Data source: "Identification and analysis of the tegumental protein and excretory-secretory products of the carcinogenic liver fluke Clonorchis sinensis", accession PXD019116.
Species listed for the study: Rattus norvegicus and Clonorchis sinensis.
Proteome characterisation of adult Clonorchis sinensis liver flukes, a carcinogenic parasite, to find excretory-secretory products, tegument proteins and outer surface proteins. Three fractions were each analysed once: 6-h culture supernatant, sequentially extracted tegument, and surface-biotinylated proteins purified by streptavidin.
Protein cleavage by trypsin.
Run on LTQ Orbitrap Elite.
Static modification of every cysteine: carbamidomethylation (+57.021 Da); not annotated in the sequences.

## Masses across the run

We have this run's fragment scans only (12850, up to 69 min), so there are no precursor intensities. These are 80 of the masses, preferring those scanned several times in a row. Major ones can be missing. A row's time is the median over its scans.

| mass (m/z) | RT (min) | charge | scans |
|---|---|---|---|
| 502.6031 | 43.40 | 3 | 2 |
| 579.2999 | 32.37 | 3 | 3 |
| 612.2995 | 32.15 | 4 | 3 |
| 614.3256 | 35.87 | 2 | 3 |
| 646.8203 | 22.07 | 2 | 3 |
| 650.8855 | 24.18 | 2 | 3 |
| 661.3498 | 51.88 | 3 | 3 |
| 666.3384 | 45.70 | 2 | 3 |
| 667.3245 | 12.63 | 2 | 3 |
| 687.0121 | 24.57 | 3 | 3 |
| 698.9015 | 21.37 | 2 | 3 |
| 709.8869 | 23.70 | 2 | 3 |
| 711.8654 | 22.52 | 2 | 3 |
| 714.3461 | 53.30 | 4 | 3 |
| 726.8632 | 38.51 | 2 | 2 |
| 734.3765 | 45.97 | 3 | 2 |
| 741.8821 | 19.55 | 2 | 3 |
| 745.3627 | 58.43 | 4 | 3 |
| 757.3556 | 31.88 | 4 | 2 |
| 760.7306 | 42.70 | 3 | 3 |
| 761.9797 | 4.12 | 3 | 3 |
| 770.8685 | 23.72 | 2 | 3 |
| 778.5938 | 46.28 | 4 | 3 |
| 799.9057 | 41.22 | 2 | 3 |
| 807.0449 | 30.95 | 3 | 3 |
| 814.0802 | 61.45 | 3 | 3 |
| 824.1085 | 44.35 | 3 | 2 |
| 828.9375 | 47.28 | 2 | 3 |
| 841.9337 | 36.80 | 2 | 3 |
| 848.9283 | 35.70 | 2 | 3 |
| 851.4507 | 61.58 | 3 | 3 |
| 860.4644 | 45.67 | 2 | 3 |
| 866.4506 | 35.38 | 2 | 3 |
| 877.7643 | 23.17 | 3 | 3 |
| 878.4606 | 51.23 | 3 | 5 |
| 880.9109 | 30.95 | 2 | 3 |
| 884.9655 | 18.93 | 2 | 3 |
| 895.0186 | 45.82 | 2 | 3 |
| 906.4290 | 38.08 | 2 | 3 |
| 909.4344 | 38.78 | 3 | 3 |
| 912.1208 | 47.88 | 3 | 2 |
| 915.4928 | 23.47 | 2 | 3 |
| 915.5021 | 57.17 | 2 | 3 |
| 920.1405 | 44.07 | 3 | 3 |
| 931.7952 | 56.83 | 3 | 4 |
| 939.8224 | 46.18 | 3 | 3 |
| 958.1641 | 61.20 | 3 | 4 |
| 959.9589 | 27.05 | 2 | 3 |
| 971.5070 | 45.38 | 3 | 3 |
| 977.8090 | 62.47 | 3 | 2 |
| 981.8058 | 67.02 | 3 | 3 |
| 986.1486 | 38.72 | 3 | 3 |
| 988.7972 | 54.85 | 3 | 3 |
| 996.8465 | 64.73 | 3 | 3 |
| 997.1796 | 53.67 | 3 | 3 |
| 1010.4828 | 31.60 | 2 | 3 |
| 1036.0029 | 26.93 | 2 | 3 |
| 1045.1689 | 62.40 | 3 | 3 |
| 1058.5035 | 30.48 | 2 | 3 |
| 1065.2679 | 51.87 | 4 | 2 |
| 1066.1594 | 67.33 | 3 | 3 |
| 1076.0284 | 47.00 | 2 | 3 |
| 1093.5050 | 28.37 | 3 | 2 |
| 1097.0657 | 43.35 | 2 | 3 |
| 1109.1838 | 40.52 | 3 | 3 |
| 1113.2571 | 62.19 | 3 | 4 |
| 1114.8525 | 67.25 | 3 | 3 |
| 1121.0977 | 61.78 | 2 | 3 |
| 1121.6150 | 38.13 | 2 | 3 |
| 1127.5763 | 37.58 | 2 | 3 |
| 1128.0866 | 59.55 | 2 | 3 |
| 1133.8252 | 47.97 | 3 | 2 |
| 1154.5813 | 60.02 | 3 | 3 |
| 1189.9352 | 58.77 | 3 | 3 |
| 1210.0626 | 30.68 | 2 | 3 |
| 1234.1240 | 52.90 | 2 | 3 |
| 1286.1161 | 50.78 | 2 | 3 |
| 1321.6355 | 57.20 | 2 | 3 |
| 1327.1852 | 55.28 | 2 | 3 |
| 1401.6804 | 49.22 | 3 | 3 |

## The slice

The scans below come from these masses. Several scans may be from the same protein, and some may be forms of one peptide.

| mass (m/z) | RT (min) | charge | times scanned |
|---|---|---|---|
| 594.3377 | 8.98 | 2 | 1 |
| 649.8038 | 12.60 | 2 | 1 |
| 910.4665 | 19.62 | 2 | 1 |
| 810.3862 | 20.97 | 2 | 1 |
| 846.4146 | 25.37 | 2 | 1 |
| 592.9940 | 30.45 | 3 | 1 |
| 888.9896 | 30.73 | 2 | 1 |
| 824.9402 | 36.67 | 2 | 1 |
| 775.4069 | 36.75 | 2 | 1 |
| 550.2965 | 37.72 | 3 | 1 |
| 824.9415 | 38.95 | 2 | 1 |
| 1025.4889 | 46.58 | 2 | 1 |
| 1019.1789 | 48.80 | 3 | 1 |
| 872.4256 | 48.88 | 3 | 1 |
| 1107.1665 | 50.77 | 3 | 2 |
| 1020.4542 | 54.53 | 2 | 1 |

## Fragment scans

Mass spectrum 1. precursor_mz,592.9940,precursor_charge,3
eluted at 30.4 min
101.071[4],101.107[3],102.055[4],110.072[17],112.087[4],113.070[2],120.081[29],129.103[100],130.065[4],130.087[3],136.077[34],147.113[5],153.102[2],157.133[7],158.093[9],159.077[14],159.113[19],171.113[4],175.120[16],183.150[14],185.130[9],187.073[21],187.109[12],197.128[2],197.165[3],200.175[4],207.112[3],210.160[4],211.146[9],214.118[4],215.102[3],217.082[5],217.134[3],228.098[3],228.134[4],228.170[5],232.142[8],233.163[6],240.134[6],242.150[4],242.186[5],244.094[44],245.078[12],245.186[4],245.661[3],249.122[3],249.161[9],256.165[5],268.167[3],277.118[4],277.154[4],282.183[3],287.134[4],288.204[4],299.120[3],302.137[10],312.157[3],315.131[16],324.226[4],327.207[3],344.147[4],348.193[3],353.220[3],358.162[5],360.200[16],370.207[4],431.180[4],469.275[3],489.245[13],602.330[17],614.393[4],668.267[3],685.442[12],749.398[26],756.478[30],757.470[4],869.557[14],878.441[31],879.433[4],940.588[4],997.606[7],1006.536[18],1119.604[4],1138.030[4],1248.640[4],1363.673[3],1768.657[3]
Peptide call: KVSVDELKEFLEQGR
Probability correct: 99%
Explained peaks: y1 (175.120), y2 (232.142), y3 (360.200), y4 (489.245), y5 (602.330), y6 (749.398), y7 (878.441), y8 (1006.536), y9 (1119.604), y11 (1363.673), b2 (228.170), y1-NH3 (158.093), b2-H2O (210.160), b2-NH3 (211.146), a1 (101.107), a2 (200.175), int SVD (302.137), int EQG (315.131), int VDE (344.147), int DEL (358.162), int SVDE (431.180), imm. Q (101.071), imm. E (102.055), imm. R-NH3 (112.087), imm. F (120.081)

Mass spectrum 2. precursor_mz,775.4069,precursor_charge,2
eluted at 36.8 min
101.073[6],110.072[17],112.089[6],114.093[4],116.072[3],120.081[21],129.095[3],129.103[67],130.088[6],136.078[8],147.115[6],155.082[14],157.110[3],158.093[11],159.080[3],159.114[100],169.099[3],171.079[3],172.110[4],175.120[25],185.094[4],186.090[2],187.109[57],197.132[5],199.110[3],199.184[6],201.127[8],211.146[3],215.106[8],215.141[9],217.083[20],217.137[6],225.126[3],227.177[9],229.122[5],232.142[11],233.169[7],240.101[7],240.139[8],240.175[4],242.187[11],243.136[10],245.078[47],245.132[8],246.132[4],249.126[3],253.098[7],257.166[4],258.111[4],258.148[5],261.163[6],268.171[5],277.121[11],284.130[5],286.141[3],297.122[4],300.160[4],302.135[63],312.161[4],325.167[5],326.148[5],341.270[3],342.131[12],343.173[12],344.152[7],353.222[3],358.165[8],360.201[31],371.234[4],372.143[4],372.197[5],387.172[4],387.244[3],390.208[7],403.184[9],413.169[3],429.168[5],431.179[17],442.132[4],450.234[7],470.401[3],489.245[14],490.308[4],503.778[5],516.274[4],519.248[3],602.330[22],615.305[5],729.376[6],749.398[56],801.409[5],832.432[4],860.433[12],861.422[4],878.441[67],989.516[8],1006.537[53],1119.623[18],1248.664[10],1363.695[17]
Relative to scan 1, the neutral mass is about 227.16 Da lighter. The peaks in common include scan 1's y3, y4, y5, y6, y7, y8, y9 and y11.
Peptide call: SVDELKEFLEQGR
Probability correct: 99%
Explained peaks: y1 (175.120), y2 (232.142), y3 (360.201), y4 (489.245), y5 (602.330), y6 (749.398), y7 (878.441), y8 (1006.537), y8(2+) (503.778), y9 (1119.623), y10 (1248.664), y11 (1363.695), b2 (187.109), b3 (302.135), b4 (431.179), b7 (801.409), y1-H2O (157.110), y1-NH3 (158.093), y3-NH3 (343.173), y7-H2O (860.433), y7-NH3 (861.422), y8-NH3 (989.516), b2-H2O (169.099), b4-H2O (413.169), a2 (159.114), a4 (403.184), int QG (186.090), int VD (215.106), int EL-CO (215.141), int DE-CO (217.083), int EL-H2O (225.126), int EQ-H2O (240.101), int LK (242.187), int EL (243.136), int DE (245.078), int EF-CO (249.126), int EQ (258.111), int KE (258.148), int FL (261.163), int EF (277.121), int ELK-H2O (353.222), int DEL (358.165), int ELK (371.234), int EFL-H2O (372.197), int EFL (390.208), int EFLE (519.248), imm. Q (101.073), imm. R-NH3 (112.089), imm. F (120.081)

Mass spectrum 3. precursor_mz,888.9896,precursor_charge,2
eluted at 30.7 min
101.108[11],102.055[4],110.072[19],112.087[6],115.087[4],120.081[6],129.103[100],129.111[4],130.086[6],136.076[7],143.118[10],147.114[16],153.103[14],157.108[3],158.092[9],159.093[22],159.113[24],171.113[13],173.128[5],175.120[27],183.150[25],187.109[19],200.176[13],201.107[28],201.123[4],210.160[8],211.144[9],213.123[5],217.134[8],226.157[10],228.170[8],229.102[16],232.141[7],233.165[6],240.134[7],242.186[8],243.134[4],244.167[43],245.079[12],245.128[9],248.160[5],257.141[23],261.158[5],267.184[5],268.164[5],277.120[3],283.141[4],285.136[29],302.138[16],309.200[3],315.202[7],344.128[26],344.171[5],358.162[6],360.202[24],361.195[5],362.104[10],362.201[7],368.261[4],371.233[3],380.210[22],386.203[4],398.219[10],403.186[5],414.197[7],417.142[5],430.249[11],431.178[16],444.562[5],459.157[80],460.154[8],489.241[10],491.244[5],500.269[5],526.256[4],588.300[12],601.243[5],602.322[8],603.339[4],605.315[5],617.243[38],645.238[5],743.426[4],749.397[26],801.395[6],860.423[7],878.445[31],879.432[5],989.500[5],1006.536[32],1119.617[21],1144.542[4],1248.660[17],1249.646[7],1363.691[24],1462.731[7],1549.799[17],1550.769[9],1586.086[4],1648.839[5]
Same neutral mass as scan 1, at another charge and at about the same time. Recurring here: scan 1's y3, y4, y5, y6, y7, y8, y9 and y11.
Peptide call: KVSVDELKEFLEQGR
Probability correct: 99%
Explained peaks: y1 (175.120), y2 (232.141), y3 (360.202), y4 (489.241), y5 (602.322), y6 (749.397), y7 (878.445), y8 (1006.536), y9 (1119.617), y10 (1248.660), y11 (1363.691), y12 (1462.731), y13 (1549.799), y14 (1648.839), b2 (228.170), b3 (315.202), y1-H2O (157.108), y1-NH3 (158.092), y7-H2O (860.423), y8-NH3 (989.500), b2-H2O (210.160), b2-NH3 (211.144), a1 (101.108), a2 (200.176), int SVD (302.138), int DEL (358.162), int SVDE (431.178), int ELKE (500.269), imm. E (102.055), imm. R-NH3 (112.087), imm. F (120.081)

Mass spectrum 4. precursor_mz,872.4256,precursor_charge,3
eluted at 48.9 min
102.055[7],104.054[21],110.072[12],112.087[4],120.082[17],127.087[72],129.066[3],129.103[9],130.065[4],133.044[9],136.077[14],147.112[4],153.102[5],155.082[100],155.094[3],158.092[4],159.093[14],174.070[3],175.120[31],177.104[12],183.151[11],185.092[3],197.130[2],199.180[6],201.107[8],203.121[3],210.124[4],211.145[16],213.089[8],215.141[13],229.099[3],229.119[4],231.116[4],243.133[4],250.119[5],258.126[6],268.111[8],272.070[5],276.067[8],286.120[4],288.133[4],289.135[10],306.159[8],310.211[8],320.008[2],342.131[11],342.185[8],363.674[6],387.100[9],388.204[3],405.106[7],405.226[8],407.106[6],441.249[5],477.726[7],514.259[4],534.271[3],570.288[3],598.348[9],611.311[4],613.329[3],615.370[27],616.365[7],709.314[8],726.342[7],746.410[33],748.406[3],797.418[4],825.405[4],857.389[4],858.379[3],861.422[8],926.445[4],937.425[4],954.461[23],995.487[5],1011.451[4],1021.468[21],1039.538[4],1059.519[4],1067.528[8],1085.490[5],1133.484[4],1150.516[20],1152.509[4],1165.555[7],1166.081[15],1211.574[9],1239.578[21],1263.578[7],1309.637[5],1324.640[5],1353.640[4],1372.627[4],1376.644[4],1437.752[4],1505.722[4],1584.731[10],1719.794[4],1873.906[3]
Peptide call: GPMPDELRDVEIIECDMPLVMR
Probability correct: 99%
Explained peaks: y1 (175.120), y2 (306.159), y3 (405.226), y3(2+) (203.121), y5 (615.370), y6 (746.410), y7 (861.422), y8 (1021.468), y9 (1150.516), y10 (1263.578), y12 (1505.722), y14 (1719.794), y17(2+) (1059.519), y19(2+) (1165.555), b2 (155.082), b3 (286.120), b9 (1011.451), b11 (1239.578), y1-NH3 (158.092), y2-NH3 (289.135), y3-NH3 (388.204), y5-NH3 (598.348), y9-NH3 (1133.484), b3-H2O (268.111), a2 (127.087), a3 (258.126), a11 (1211.574), int PL-CO (183.151), int PD-CO (185.092), int PM-CO (201.107), int PL (211.145), int PD (213.089), int EL-CO (215.141), int PM (229.099), int VE (229.119), int VM (231.116), int EL (243.133), int CD (276.067), int PLV (310.211), int PDE (342.131), int MPL (342.185), int ECD-H2O (387.100), int ECD (405.106), int CDM (407.106), int DELR (514.259), int PDELRD (726.342), imm. E (102.055), imm. M (104.054), imm. R-NH3 (112.087), imm. C(cam) (133.044)

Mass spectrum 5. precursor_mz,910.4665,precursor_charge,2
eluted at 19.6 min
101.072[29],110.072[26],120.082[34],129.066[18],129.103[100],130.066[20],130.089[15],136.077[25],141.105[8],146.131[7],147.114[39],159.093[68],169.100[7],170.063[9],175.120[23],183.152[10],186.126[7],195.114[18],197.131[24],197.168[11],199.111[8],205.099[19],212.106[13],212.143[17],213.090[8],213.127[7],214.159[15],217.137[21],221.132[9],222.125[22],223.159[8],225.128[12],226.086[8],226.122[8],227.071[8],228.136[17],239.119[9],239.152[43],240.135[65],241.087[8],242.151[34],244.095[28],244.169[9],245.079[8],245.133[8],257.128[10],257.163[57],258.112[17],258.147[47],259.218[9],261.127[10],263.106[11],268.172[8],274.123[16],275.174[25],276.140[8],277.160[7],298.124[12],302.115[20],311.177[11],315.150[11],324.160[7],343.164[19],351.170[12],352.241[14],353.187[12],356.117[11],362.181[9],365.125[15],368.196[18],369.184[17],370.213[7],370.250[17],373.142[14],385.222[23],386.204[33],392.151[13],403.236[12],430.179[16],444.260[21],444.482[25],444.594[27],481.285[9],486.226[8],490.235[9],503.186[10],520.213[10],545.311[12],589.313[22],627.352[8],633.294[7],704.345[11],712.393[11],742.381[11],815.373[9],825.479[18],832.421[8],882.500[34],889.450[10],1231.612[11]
Peptide call: KQLQEDFVQDWQQK
Probability correct: 99%
Explained peaks: y1 (147.114), y2 (275.174), y3 (403.236), y4 (589.313), y5 (704.345), b2 (257.163), b3 (370.250), b5 (627.352), b6 (742.381), b7 (889.450), b10 (1231.612), y1-H2O (129.103), y1-NH3 (130.089), y2-NH3 (258.147), y3-H2O (385.222), y3-NH3 (386.204), y6-NH3 (815.373), b2-H2O (239.152), b2-NH3 (240.135), b3-H2O (352.241), b4-NH3 (481.285), int VQD (343.164), int QLQ (370.213), int QED (373.142), int EDF (392.151), int QDW (430.179), int LQED (486.226), int DFVQ (490.235), int QEDF (520.213), imm. Q (101.072), imm. F (120.082), imm. W (159.093)

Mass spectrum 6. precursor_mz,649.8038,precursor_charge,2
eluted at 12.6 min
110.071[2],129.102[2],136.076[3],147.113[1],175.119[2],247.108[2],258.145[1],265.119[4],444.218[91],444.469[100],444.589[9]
Peptide call: EYICTEDLQK
Probability correct: 60%
Not ruled out: other, probability 40%
Explained peaks: y1 (147.113), y1-H2O (129.102), y2-NH3 (258.145), a2 (265.119), imm. Y (136.076)

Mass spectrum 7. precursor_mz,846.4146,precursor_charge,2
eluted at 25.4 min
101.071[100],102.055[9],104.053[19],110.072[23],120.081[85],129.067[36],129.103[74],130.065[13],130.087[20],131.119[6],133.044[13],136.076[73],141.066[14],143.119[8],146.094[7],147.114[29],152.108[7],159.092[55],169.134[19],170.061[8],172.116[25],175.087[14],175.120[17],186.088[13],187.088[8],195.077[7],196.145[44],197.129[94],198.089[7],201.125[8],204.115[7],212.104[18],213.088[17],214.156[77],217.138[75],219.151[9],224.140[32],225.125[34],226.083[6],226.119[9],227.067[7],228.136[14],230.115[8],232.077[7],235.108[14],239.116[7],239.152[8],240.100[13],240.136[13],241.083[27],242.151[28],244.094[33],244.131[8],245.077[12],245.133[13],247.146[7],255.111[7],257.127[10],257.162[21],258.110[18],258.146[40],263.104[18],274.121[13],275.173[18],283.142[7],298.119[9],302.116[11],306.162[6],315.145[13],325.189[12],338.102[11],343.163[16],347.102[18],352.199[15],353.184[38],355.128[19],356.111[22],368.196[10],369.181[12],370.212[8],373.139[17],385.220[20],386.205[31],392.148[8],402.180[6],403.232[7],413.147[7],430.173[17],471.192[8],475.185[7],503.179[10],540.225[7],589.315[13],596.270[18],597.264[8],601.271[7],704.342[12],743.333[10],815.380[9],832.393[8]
Compared with scan 5, the neutral mass is about 128.10 Da lighter. Recurring here: that scan's y1, y2, y3, y4 and y5. Shifted by that mass: scan 5's b3 to 242.151 (b2 here).
Peptide call: QLQEDFVQDWQQK
Probability correct: 99%
Explained peaks: y1 (147.114), y2 (275.173), y3 (403.232), y4 (589.315), y5 (704.342), y6 (832.393), b2 (242.151), b3 (370.212), y1-H2O (129.103), y1-NH3 (130.087), y2-H2O (257.162), y2-NH3 (258.146), y3-H2O (385.220), y3-NH3 (386.205), y6-NH3 (815.380), b2-H2O (224.140), b2-NH3 (225.125), b3-H2O (352.199), b3-NH3 (353.184), b5-H2O (596.270), b6-H2O (743.333), a1 (101.071), a2 (214.156), int VQD (343.163), int QED-H2O (355.128), int QED (373.139), int EDF (392.148), int QDW (430.173), imm. E (102.055), imm. F (120.081), imm. W (159.092)

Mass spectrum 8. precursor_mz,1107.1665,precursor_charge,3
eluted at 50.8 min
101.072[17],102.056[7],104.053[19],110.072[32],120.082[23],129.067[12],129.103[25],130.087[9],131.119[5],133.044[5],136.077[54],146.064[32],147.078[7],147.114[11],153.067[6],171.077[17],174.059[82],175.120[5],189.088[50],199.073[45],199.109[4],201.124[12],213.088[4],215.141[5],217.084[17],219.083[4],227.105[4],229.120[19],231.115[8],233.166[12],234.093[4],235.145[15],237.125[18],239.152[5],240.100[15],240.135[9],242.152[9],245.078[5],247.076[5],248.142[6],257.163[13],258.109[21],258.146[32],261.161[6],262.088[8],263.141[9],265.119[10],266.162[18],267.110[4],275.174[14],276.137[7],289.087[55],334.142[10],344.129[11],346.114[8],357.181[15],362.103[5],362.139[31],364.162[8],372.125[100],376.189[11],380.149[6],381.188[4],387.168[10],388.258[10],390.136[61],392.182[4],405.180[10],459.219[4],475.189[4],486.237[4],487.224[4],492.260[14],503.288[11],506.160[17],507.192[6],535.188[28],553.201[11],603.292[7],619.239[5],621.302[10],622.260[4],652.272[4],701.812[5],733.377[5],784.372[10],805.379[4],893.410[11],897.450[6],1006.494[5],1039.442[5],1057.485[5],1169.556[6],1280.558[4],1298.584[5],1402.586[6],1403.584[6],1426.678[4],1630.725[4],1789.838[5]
Peptide call: [+42.0106]-MDTYVEQFLDMDPEHKEYICTEDLQK
Probability correct: 99%
Explained peaks: y1 (147.114), y2 (275.174), y3 (388.258), y4 (503.288), y6 (733.377), y7 (893.410), y8 (1006.494), y9 (1169.556), y14 (1789.838), b1 (174.059), b2 (289.087), b3 (390.136), b4 (553.201), b5 (652.272), y1-H2O (129.103), y1-NH3 (130.087), y2-H2O (257.163), y2-NH3 (258.146), b3-H2O (372.125), b4-H2O (535.188), a1 (146.064), a3 (362.139), int DT-CO (189.088), int DT-H2O (199.073), int PE-CO (199.109), int VE-CO (201.124), int DP (213.088), int DT (217.084), int DM-CO (219.083), int PE (227.105), int VE (229.120), int FL-CO (233.166), int CT-CO (234.093), int YV-CO (235.145), int TY-CO (237.125), int EQ-H2O (240.100), int LQ (242.152), int ED (245.078), int DM (247.076), int QF-CO (248.142), int EQ (258.109), int FL (261.161), int CT (262.088), int YV (263.141), int TY (265.119), int HK (266.162), int EH (267.110), int QF (276.137), int MDP (344.129), int VEQ (357.181), int DMD (362.103), int PEH (364.162), int FLD (376.189), int DTY (380.149), int EQF-H2O (387.168), int YVE (392.182), int EQF (405.180), int LDMD (475.189), int PEHK (492.260), int CTED (506.160), int PEHKE (621.302), int PEHKEY (784.372), imm. Q (101.072), imm. E (102.056), imm. M (104.053), imm. H (110.072), imm. F (120.082), imm. C(cam) (133.044), imm. Y (136.077)

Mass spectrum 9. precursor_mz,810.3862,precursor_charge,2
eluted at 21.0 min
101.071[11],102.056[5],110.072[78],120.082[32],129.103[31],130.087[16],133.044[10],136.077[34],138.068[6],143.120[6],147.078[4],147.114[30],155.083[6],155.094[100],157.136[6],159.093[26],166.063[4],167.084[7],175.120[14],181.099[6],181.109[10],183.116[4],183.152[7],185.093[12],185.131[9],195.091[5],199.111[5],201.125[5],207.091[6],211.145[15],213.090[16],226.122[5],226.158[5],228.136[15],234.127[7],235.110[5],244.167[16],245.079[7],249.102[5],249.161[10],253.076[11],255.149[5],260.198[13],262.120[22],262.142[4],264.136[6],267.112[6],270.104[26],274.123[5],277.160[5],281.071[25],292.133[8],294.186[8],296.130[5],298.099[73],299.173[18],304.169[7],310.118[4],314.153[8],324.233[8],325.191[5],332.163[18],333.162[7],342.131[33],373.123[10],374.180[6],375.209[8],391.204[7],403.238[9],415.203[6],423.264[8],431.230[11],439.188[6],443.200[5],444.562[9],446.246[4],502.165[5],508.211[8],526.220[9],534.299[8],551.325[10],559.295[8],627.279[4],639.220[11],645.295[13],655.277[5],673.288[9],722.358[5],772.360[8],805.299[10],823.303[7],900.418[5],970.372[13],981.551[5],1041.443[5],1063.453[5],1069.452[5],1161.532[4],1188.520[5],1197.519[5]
Peptide call: HCPDEPSFVQYIK
Probability correct: 99%
Explained peaks: y1 (147.114), y2 (260.198), y3 (423.264), y4 (551.325), y8 (981.551), b2 (298.099), b5 (639.220), b7 (823.303), b8 (970.372), b9 (1069.452), b10 (1197.519), y1-H2O (129.103), y1-NH3 (130.087), y4-NH3 (534.299), b7-H2O (805.299), b9-H2O(2+) (526.220), a2 (270.104), int PSF-H2O (314.153), int PSF (332.163), int PDE (342.131), int PSFV (431.230), int PDEP (439.188), int CPDE (502.165), int PDEPSF (673.288), int PSFVQY (722.358), imm. Q (101.071), imm. E (102.056), imm. H (110.072), imm. F (120.082), imm. C(cam) (133.044), imm. Y (136.077)

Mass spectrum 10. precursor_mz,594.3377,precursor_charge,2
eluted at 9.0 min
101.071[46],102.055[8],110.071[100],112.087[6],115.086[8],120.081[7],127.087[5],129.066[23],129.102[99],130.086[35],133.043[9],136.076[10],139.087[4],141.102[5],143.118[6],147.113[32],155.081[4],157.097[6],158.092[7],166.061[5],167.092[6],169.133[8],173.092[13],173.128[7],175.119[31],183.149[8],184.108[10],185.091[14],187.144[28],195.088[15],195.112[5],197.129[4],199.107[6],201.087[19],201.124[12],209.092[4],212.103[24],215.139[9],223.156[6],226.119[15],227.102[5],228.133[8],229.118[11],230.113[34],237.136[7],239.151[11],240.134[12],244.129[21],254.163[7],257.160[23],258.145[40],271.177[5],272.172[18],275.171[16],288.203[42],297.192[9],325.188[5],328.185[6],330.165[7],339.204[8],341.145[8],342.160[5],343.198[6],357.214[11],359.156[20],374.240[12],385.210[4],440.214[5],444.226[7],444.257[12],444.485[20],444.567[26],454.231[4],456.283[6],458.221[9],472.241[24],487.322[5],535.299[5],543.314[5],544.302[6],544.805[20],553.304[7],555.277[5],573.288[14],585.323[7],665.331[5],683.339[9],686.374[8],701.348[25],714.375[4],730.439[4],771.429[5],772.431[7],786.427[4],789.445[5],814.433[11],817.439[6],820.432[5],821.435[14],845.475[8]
Peptide call: GATLDKDIVQK
Probability correct: 99%
Explained peaks: y1 (147.113), y2 (275.171), y3 (374.240), y4 (487.322), y6 (730.439), y7 (845.475), b2 (129.066), b3 (230.113), b4 (343.198), b5 (458.221), b7 (701.348), b8 (814.433), y1-H2O (129.102), y1-NH3 (130.086), y2-H2O (257.160), y2-NH3 (258.145), y3-NH3 (357.214), b3-H2O (212.103), b4-H2O (325.188), b5-H2O (440.214), b7-H2O (683.339), a2 (101.071), parent-H2O(2+) (585.323), int DIV (328.185), int TLD (330.165), int DKD (359.156), int KDIV (456.283), int LDKD (472.241)

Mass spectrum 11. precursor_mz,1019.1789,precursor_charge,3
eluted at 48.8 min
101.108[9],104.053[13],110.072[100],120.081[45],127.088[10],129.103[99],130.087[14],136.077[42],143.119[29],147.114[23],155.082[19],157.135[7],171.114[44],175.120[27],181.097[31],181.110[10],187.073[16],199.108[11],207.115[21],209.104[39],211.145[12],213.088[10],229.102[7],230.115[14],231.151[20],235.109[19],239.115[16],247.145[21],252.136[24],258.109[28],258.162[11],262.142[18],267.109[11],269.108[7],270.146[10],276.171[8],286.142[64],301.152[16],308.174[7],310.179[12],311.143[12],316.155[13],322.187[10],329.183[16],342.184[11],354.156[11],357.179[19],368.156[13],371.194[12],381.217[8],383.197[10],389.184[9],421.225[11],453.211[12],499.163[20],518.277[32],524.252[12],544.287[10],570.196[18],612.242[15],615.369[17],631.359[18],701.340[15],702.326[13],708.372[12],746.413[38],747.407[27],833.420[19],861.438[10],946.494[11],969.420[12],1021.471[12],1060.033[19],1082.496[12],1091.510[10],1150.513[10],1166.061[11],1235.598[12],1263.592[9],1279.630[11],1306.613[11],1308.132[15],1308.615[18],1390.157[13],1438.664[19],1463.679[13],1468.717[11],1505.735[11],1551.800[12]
Peptide call: KFYGPMPDELRDVEIIECDMPLVMR with an M+2 precursor
Probability correct: 90%
Explained peaks: y1 (175.120), y5 (615.369), y6 (746.413), y7 (861.438), y8 (1021.471), y9 (1150.513), y10 (1263.592), y12 (1505.735), y21(2+) (1279.630), y22(2+) (1308.132), b2 (276.171), b2-H2O (258.162), b3-H2O (421.225), a1 (101.108), imm. M (104.053), imm. F (120.081), imm. Y (136.077)

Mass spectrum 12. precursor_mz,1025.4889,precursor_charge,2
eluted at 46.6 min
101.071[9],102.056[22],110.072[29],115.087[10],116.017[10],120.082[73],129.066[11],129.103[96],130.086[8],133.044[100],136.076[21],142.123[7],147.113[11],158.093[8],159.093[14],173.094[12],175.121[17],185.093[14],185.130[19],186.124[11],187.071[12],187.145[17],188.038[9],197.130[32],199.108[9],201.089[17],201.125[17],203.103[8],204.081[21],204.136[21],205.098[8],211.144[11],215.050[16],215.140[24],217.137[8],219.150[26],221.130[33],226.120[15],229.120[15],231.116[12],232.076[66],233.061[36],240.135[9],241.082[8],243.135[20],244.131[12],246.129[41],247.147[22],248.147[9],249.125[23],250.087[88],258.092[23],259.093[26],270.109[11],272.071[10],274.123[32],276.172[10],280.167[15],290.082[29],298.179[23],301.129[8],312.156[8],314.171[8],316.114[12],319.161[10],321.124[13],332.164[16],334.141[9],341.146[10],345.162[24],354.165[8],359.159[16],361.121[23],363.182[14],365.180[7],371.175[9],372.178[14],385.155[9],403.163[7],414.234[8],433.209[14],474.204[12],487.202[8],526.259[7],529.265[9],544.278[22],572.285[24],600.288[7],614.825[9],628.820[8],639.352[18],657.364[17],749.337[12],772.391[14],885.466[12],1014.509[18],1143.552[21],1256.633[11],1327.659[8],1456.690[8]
Peptide call: DKDGKLDLEELAECLACA
Probability correct: 99%
Explained peaks: y2 (250.087), y3 (321.124), b2 (244.131), b3 (359.159), b5 (544.278), b6 (657.364), b7 (772.391), b8 (885.466), b9 (1014.509), b10 (1143.552), b10(2+) (572.285), b11 (1256.633), b11(2+) (628.820), b12 (1327.659), b13 (1456.690), y2-H2O (232.076), b2-H2O (226.120), b3-H2O (341.146), b5-H2O (526.259), b6-H2O (639.352), imm. E (102.056), imm. C(cam) (133.044)

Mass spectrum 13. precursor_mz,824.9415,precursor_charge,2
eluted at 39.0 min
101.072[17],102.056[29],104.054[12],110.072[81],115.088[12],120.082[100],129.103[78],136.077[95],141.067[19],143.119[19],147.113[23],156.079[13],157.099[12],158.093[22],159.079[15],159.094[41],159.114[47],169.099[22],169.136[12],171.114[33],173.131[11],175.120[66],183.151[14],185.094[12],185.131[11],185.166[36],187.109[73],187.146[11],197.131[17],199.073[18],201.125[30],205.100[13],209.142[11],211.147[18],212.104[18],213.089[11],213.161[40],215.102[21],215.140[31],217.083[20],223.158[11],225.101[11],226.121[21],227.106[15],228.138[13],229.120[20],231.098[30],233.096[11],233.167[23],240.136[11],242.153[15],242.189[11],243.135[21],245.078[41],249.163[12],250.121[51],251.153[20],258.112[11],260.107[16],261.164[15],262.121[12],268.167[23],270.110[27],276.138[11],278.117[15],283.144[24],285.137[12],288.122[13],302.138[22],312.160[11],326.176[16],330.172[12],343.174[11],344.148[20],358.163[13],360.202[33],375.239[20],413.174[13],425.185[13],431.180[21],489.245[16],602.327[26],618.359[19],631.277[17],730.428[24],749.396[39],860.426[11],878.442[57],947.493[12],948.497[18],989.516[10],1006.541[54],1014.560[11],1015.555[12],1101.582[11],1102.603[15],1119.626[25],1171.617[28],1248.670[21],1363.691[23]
Against scan 2, the neutral mass is about 99.07 Da heavier. The peaks in common include that scan's y4, y5, y6, y7, y8, y9, y10 and y11.
Peptide call: VSVDELKEFLEQGR
Probability correct: 99%
Explained peaks: y1 (175.120), y3 (360.202), y4 (489.245), y5 (602.327), y6 (749.396), y7 (878.442), y8 (1006.541), y9 (1119.626), y10 (1248.670), y11 (1363.691), b2 (187.109), y1-NH3 (158.093), y3-NH3 (343.174), y7-H2O (860.426), y8-NH3 (989.516), y9-NH3 (1102.603), b2-H2O (169.099), b3-H2O (268.167), a2 (159.114), int SVD (302.138), int VDE (344.148), int DEL (358.163), int SVDE (431.180), imm. Q (101.072), imm. E (102.056), imm. F (120.082)

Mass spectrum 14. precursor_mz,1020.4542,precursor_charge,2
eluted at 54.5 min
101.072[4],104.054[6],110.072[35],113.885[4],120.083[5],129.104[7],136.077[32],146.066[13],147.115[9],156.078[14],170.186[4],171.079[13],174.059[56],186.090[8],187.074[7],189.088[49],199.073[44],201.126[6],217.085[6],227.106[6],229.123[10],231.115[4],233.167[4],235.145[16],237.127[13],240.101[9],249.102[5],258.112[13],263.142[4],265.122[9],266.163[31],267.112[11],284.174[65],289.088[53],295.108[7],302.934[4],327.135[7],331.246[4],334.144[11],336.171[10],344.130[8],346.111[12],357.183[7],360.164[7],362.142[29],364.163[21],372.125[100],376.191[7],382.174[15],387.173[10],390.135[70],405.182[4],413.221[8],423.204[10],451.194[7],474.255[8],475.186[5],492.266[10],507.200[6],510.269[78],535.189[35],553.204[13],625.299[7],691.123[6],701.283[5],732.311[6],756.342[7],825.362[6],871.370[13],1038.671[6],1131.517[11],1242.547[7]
Compared with scan 8, this peptide measures about 1279.58 Da lighter. The peaks in common include scan 8's b1, b2, b3, b4 and y1.
Peptide call: [+42.0106]-MDTYVEQFLDMDPEHK
Probability correct: 99%
Explained peaks: y1 (147.115), y2 (284.174), y3 (413.221), y4 (510.269), y5 (625.299), y6 (756.342), y7 (871.370), y9 (1131.517), b1 (174.059), b2 (289.088), b3 (390.135), b4 (553.204), y1-H2O (129.104), y2-H2O (266.163), y4-H2O (492.266), y10-NH3 (1242.547), b3-H2O (372.125), b4-H2O (535.189), a1 (146.066), a3 (362.142), int DT-CO (189.088), int DT-H2O (199.073), int DT (217.085), int PE (227.106), int YV-CO (235.145), int TY-CO (237.127), int EQ-H2O (240.101), int EH-H2O (249.102), int EQ (258.112), int YV (263.142), int TY (265.122), int EH (267.112), int MDP (344.130), int LDM (360.164), int PEH (364.163), int FLD (376.191), int EQF-H2O (387.173), int EQF (405.182), imm. Q (101.072), imm. M (104.054), imm. H (110.072), imm. F (120.083), imm. Y (136.077)

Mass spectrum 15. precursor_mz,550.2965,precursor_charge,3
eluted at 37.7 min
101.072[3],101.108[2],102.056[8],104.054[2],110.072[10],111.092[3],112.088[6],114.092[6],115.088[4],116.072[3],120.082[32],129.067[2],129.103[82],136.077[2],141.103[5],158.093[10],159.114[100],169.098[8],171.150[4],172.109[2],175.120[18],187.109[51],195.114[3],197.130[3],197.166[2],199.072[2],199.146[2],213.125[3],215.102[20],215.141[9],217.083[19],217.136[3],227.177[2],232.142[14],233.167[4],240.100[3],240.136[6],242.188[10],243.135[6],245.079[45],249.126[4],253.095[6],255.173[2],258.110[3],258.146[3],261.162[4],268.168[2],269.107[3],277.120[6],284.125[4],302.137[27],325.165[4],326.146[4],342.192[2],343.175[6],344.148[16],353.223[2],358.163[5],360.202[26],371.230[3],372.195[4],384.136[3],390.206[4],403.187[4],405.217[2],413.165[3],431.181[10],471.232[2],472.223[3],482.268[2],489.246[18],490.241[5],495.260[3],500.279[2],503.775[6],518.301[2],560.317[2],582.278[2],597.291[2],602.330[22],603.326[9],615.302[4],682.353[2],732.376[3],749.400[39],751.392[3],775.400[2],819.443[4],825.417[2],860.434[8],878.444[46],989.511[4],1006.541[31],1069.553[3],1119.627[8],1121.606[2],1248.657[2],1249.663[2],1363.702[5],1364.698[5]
The same neutral mass as scan 13, at another charge. Shared peaks include that scan's y4, y5, y6, y7, y8, y9, y10 and y11.
Peptide call: VSVDELKEFLEQGR
Probability correct: 99%
Explained peaks: y1 (175.120), y2 (232.142), y3 (360.202), y4 (489.246), y5 (602.330), y6 (749.400), y7 (878.444), y8 (1006.541), y8(2+) (503.775), y9 (1119.627), y9(2+) (560.317), y10 (1248.657), y11 (1363.702), y11(2+) (682.353), y13(2+) (775.400), b2 (187.109), y1-NH3 (158.093), y3-H2O (342.192), y3-NH3 (343.175), y4-H2O (471.232), y4-NH3 (472.223), y6-NH3 (732.376), y7-H2O (860.434), y8-NH3 (989.511), y8-NH3(2+) (495.260), b2-H2O (169.098), b3-H2O (268.168), a2 (159.114), int VD (215.102), int EL-CO (215.141), int DE-CO (217.083), int FL-CO (233.167), int EQ-H2O (240.100), int KE-H2O (240.136), int LK (242.188), int EL (243.135), int DE (245.079), int EF-CO (249.126), int EQ (258.110), int KE (258.146), int FL (261.162), int EF (277.120), int SVD-H2O (284.125), int SVD (302.137), int VDE (344.148), int ELK-H2O (353.223), int DEL (358.163), int ELK (371.230), int EFL-H2O (372.195), int EFL (390.206), int KEF (405.217), int SVDE (431.181), int ELKE (500.279), int LKEF (518.301), imm. Q (101.072), imm. K (101.108), imm. E (102.056), imm. R-NH3 (112.088), imm. F (120.082), y10+i (1249.663), y11+i (1364.698)

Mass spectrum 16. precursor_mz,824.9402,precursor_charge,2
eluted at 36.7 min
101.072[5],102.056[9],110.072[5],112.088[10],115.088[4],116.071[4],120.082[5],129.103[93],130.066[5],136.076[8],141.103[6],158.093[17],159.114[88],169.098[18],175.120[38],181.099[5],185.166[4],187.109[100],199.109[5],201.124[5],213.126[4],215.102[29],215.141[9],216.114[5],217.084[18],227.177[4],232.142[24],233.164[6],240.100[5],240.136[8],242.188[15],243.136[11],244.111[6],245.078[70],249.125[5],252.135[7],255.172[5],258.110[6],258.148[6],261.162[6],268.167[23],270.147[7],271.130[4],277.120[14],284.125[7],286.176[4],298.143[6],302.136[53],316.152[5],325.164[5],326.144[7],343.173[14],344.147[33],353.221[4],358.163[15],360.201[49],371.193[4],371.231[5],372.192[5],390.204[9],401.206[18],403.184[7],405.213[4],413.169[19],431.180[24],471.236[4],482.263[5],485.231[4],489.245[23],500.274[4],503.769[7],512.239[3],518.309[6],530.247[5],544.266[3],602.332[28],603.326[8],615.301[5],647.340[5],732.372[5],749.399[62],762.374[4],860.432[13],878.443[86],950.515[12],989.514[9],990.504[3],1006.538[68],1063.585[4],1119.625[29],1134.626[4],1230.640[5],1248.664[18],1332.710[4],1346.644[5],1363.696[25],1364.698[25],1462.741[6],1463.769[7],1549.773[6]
Same neutral mass as scan 15, at another charge. Shared peaks include scan 15's y5, y6, y7, y8, y8(2+), y9, y10 and y11.
Peptide call: VSVDELKEFLEQGR
Probability correct: 99%
Explained peaks: y1 (175.120), y2 (232.142), y3 (360.201), y4 (489.245), y5 (602.332), y6 (749.399), y7 (878.443), y8 (1006.538), y8(2+) (503.769), y9 (1119.625), y10 (1248.664), y11 (1363.696), b2 (187.109), b3 (286.176), b4 (401.206), b5 (530.247), y1-NH3 (158.093), y3-NH3 (343.173), y4-H2O (471.236), y6-NH3 (732.372), y7-H2O (860.432), y8-NH3 (989.514), b2-H2O (169.098), b3-H2O (268.167), b5-H2O (512.239), a2 (159.114), int VD (215.102), int EL-CO (215.141), int DE-CO (217.084), int FL-CO (233.164), int EQ-H2O (240.100), int KE-H2O (240.136), int LK (242.188), int EL (243.136), int DE (245.078), int EF-CO (249.125), int EQ (258.110), int KE (258.148), int FL (261.162), int EF (277.120), int SVD-H2O (284.125), int SVD (302.136), int VDE (344.147), int ELK-H2O (353.221), int DEL (358.163), int LEQ (371.193), int ELK (371.231), int EFL-H2O (372.192), int EFL (390.204), int KEF (405.213), int SVDE (431.180), int ELKE (500.274), imm. Q (101.072), imm. E (102.056), imm. R-NH3 (112.088), imm. F (120.082), y11+i (1364.698)

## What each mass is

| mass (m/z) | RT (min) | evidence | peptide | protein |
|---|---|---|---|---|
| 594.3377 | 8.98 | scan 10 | GATLDKDIVQK | Uncharacterized protein (G7YNX5) |
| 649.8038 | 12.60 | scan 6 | EYICTEDLQK (uncertain) | Tegument antigen (A0A8T1MSG8), if the peptide is right |
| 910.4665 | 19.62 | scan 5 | KQLQEDFVQDWQQK | Tegument antigen (A0A8T1MSG8) |
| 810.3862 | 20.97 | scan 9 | HCPDEPSFVQYIK | Tegument antigen (A0A8T1MSG8) |
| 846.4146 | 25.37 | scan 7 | QLQEDFVQDWQQK | Tegument antigen (A0A8T1MSG8) |
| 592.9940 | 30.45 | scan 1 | KVSVDELKEFLEQGR | Uncharacterized protein (G7YNX5) |
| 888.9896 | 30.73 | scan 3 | KVSVDELKEFLEQGR | Uncharacterized protein (G7YNX5) |
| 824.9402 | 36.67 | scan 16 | VSVDELKEFLEQGR | Uncharacterized protein (G7YNX5) |
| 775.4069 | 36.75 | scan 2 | SVDELKEFLEQGR | Uncharacterized protein (G7YNX5) |
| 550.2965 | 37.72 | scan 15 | VSVDELKEFLEQGR | Uncharacterized protein (G7YNX5) |
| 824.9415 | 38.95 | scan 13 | VSVDELKEFLEQGR | Uncharacterized protein (G7YNX5) |
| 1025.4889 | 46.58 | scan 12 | DKDGKLDLEELAECLACA | Uncharacterized protein (G7YNX5) |
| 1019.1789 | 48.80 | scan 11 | KFYGPMPDELRDVEIIECDMPLVMR with an M+2 precursor | Tegument antigen (A0A8T1MSG8) |
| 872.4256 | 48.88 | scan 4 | GPMPDELRDVEIIECDMPLVMR | Tegument antigen (A0A8T1MSG8) |
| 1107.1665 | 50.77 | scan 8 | [+42.0106]-MDTYVEQFLDMDPEHKEYICTEDLQK | Tegument antigen (A0A8T1MSG8) |
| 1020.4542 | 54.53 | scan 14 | [+42.0106]-MDTYVEQFLDMDPEHK | Tegument antigen (A0A8T1MSG8) |

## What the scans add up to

- Scans 1, 2, 3, 10, 12, 13, 15 and 16: 5 peptides of Uncharacterized protein (CLF_104621, G7YNX5). These scans cover residues 24-49 and 57-74 of its 74 residues.
- Scans 4, 5, 7, 8, 9, 11 and 14: 7 peptides of Tegument antigen (CSKR_108225, A0A8T1MSG8). These scans cover residues 1-26, 31-44, 71-95 and 108-120 of its 172 residues. Scan 6 may belong here too.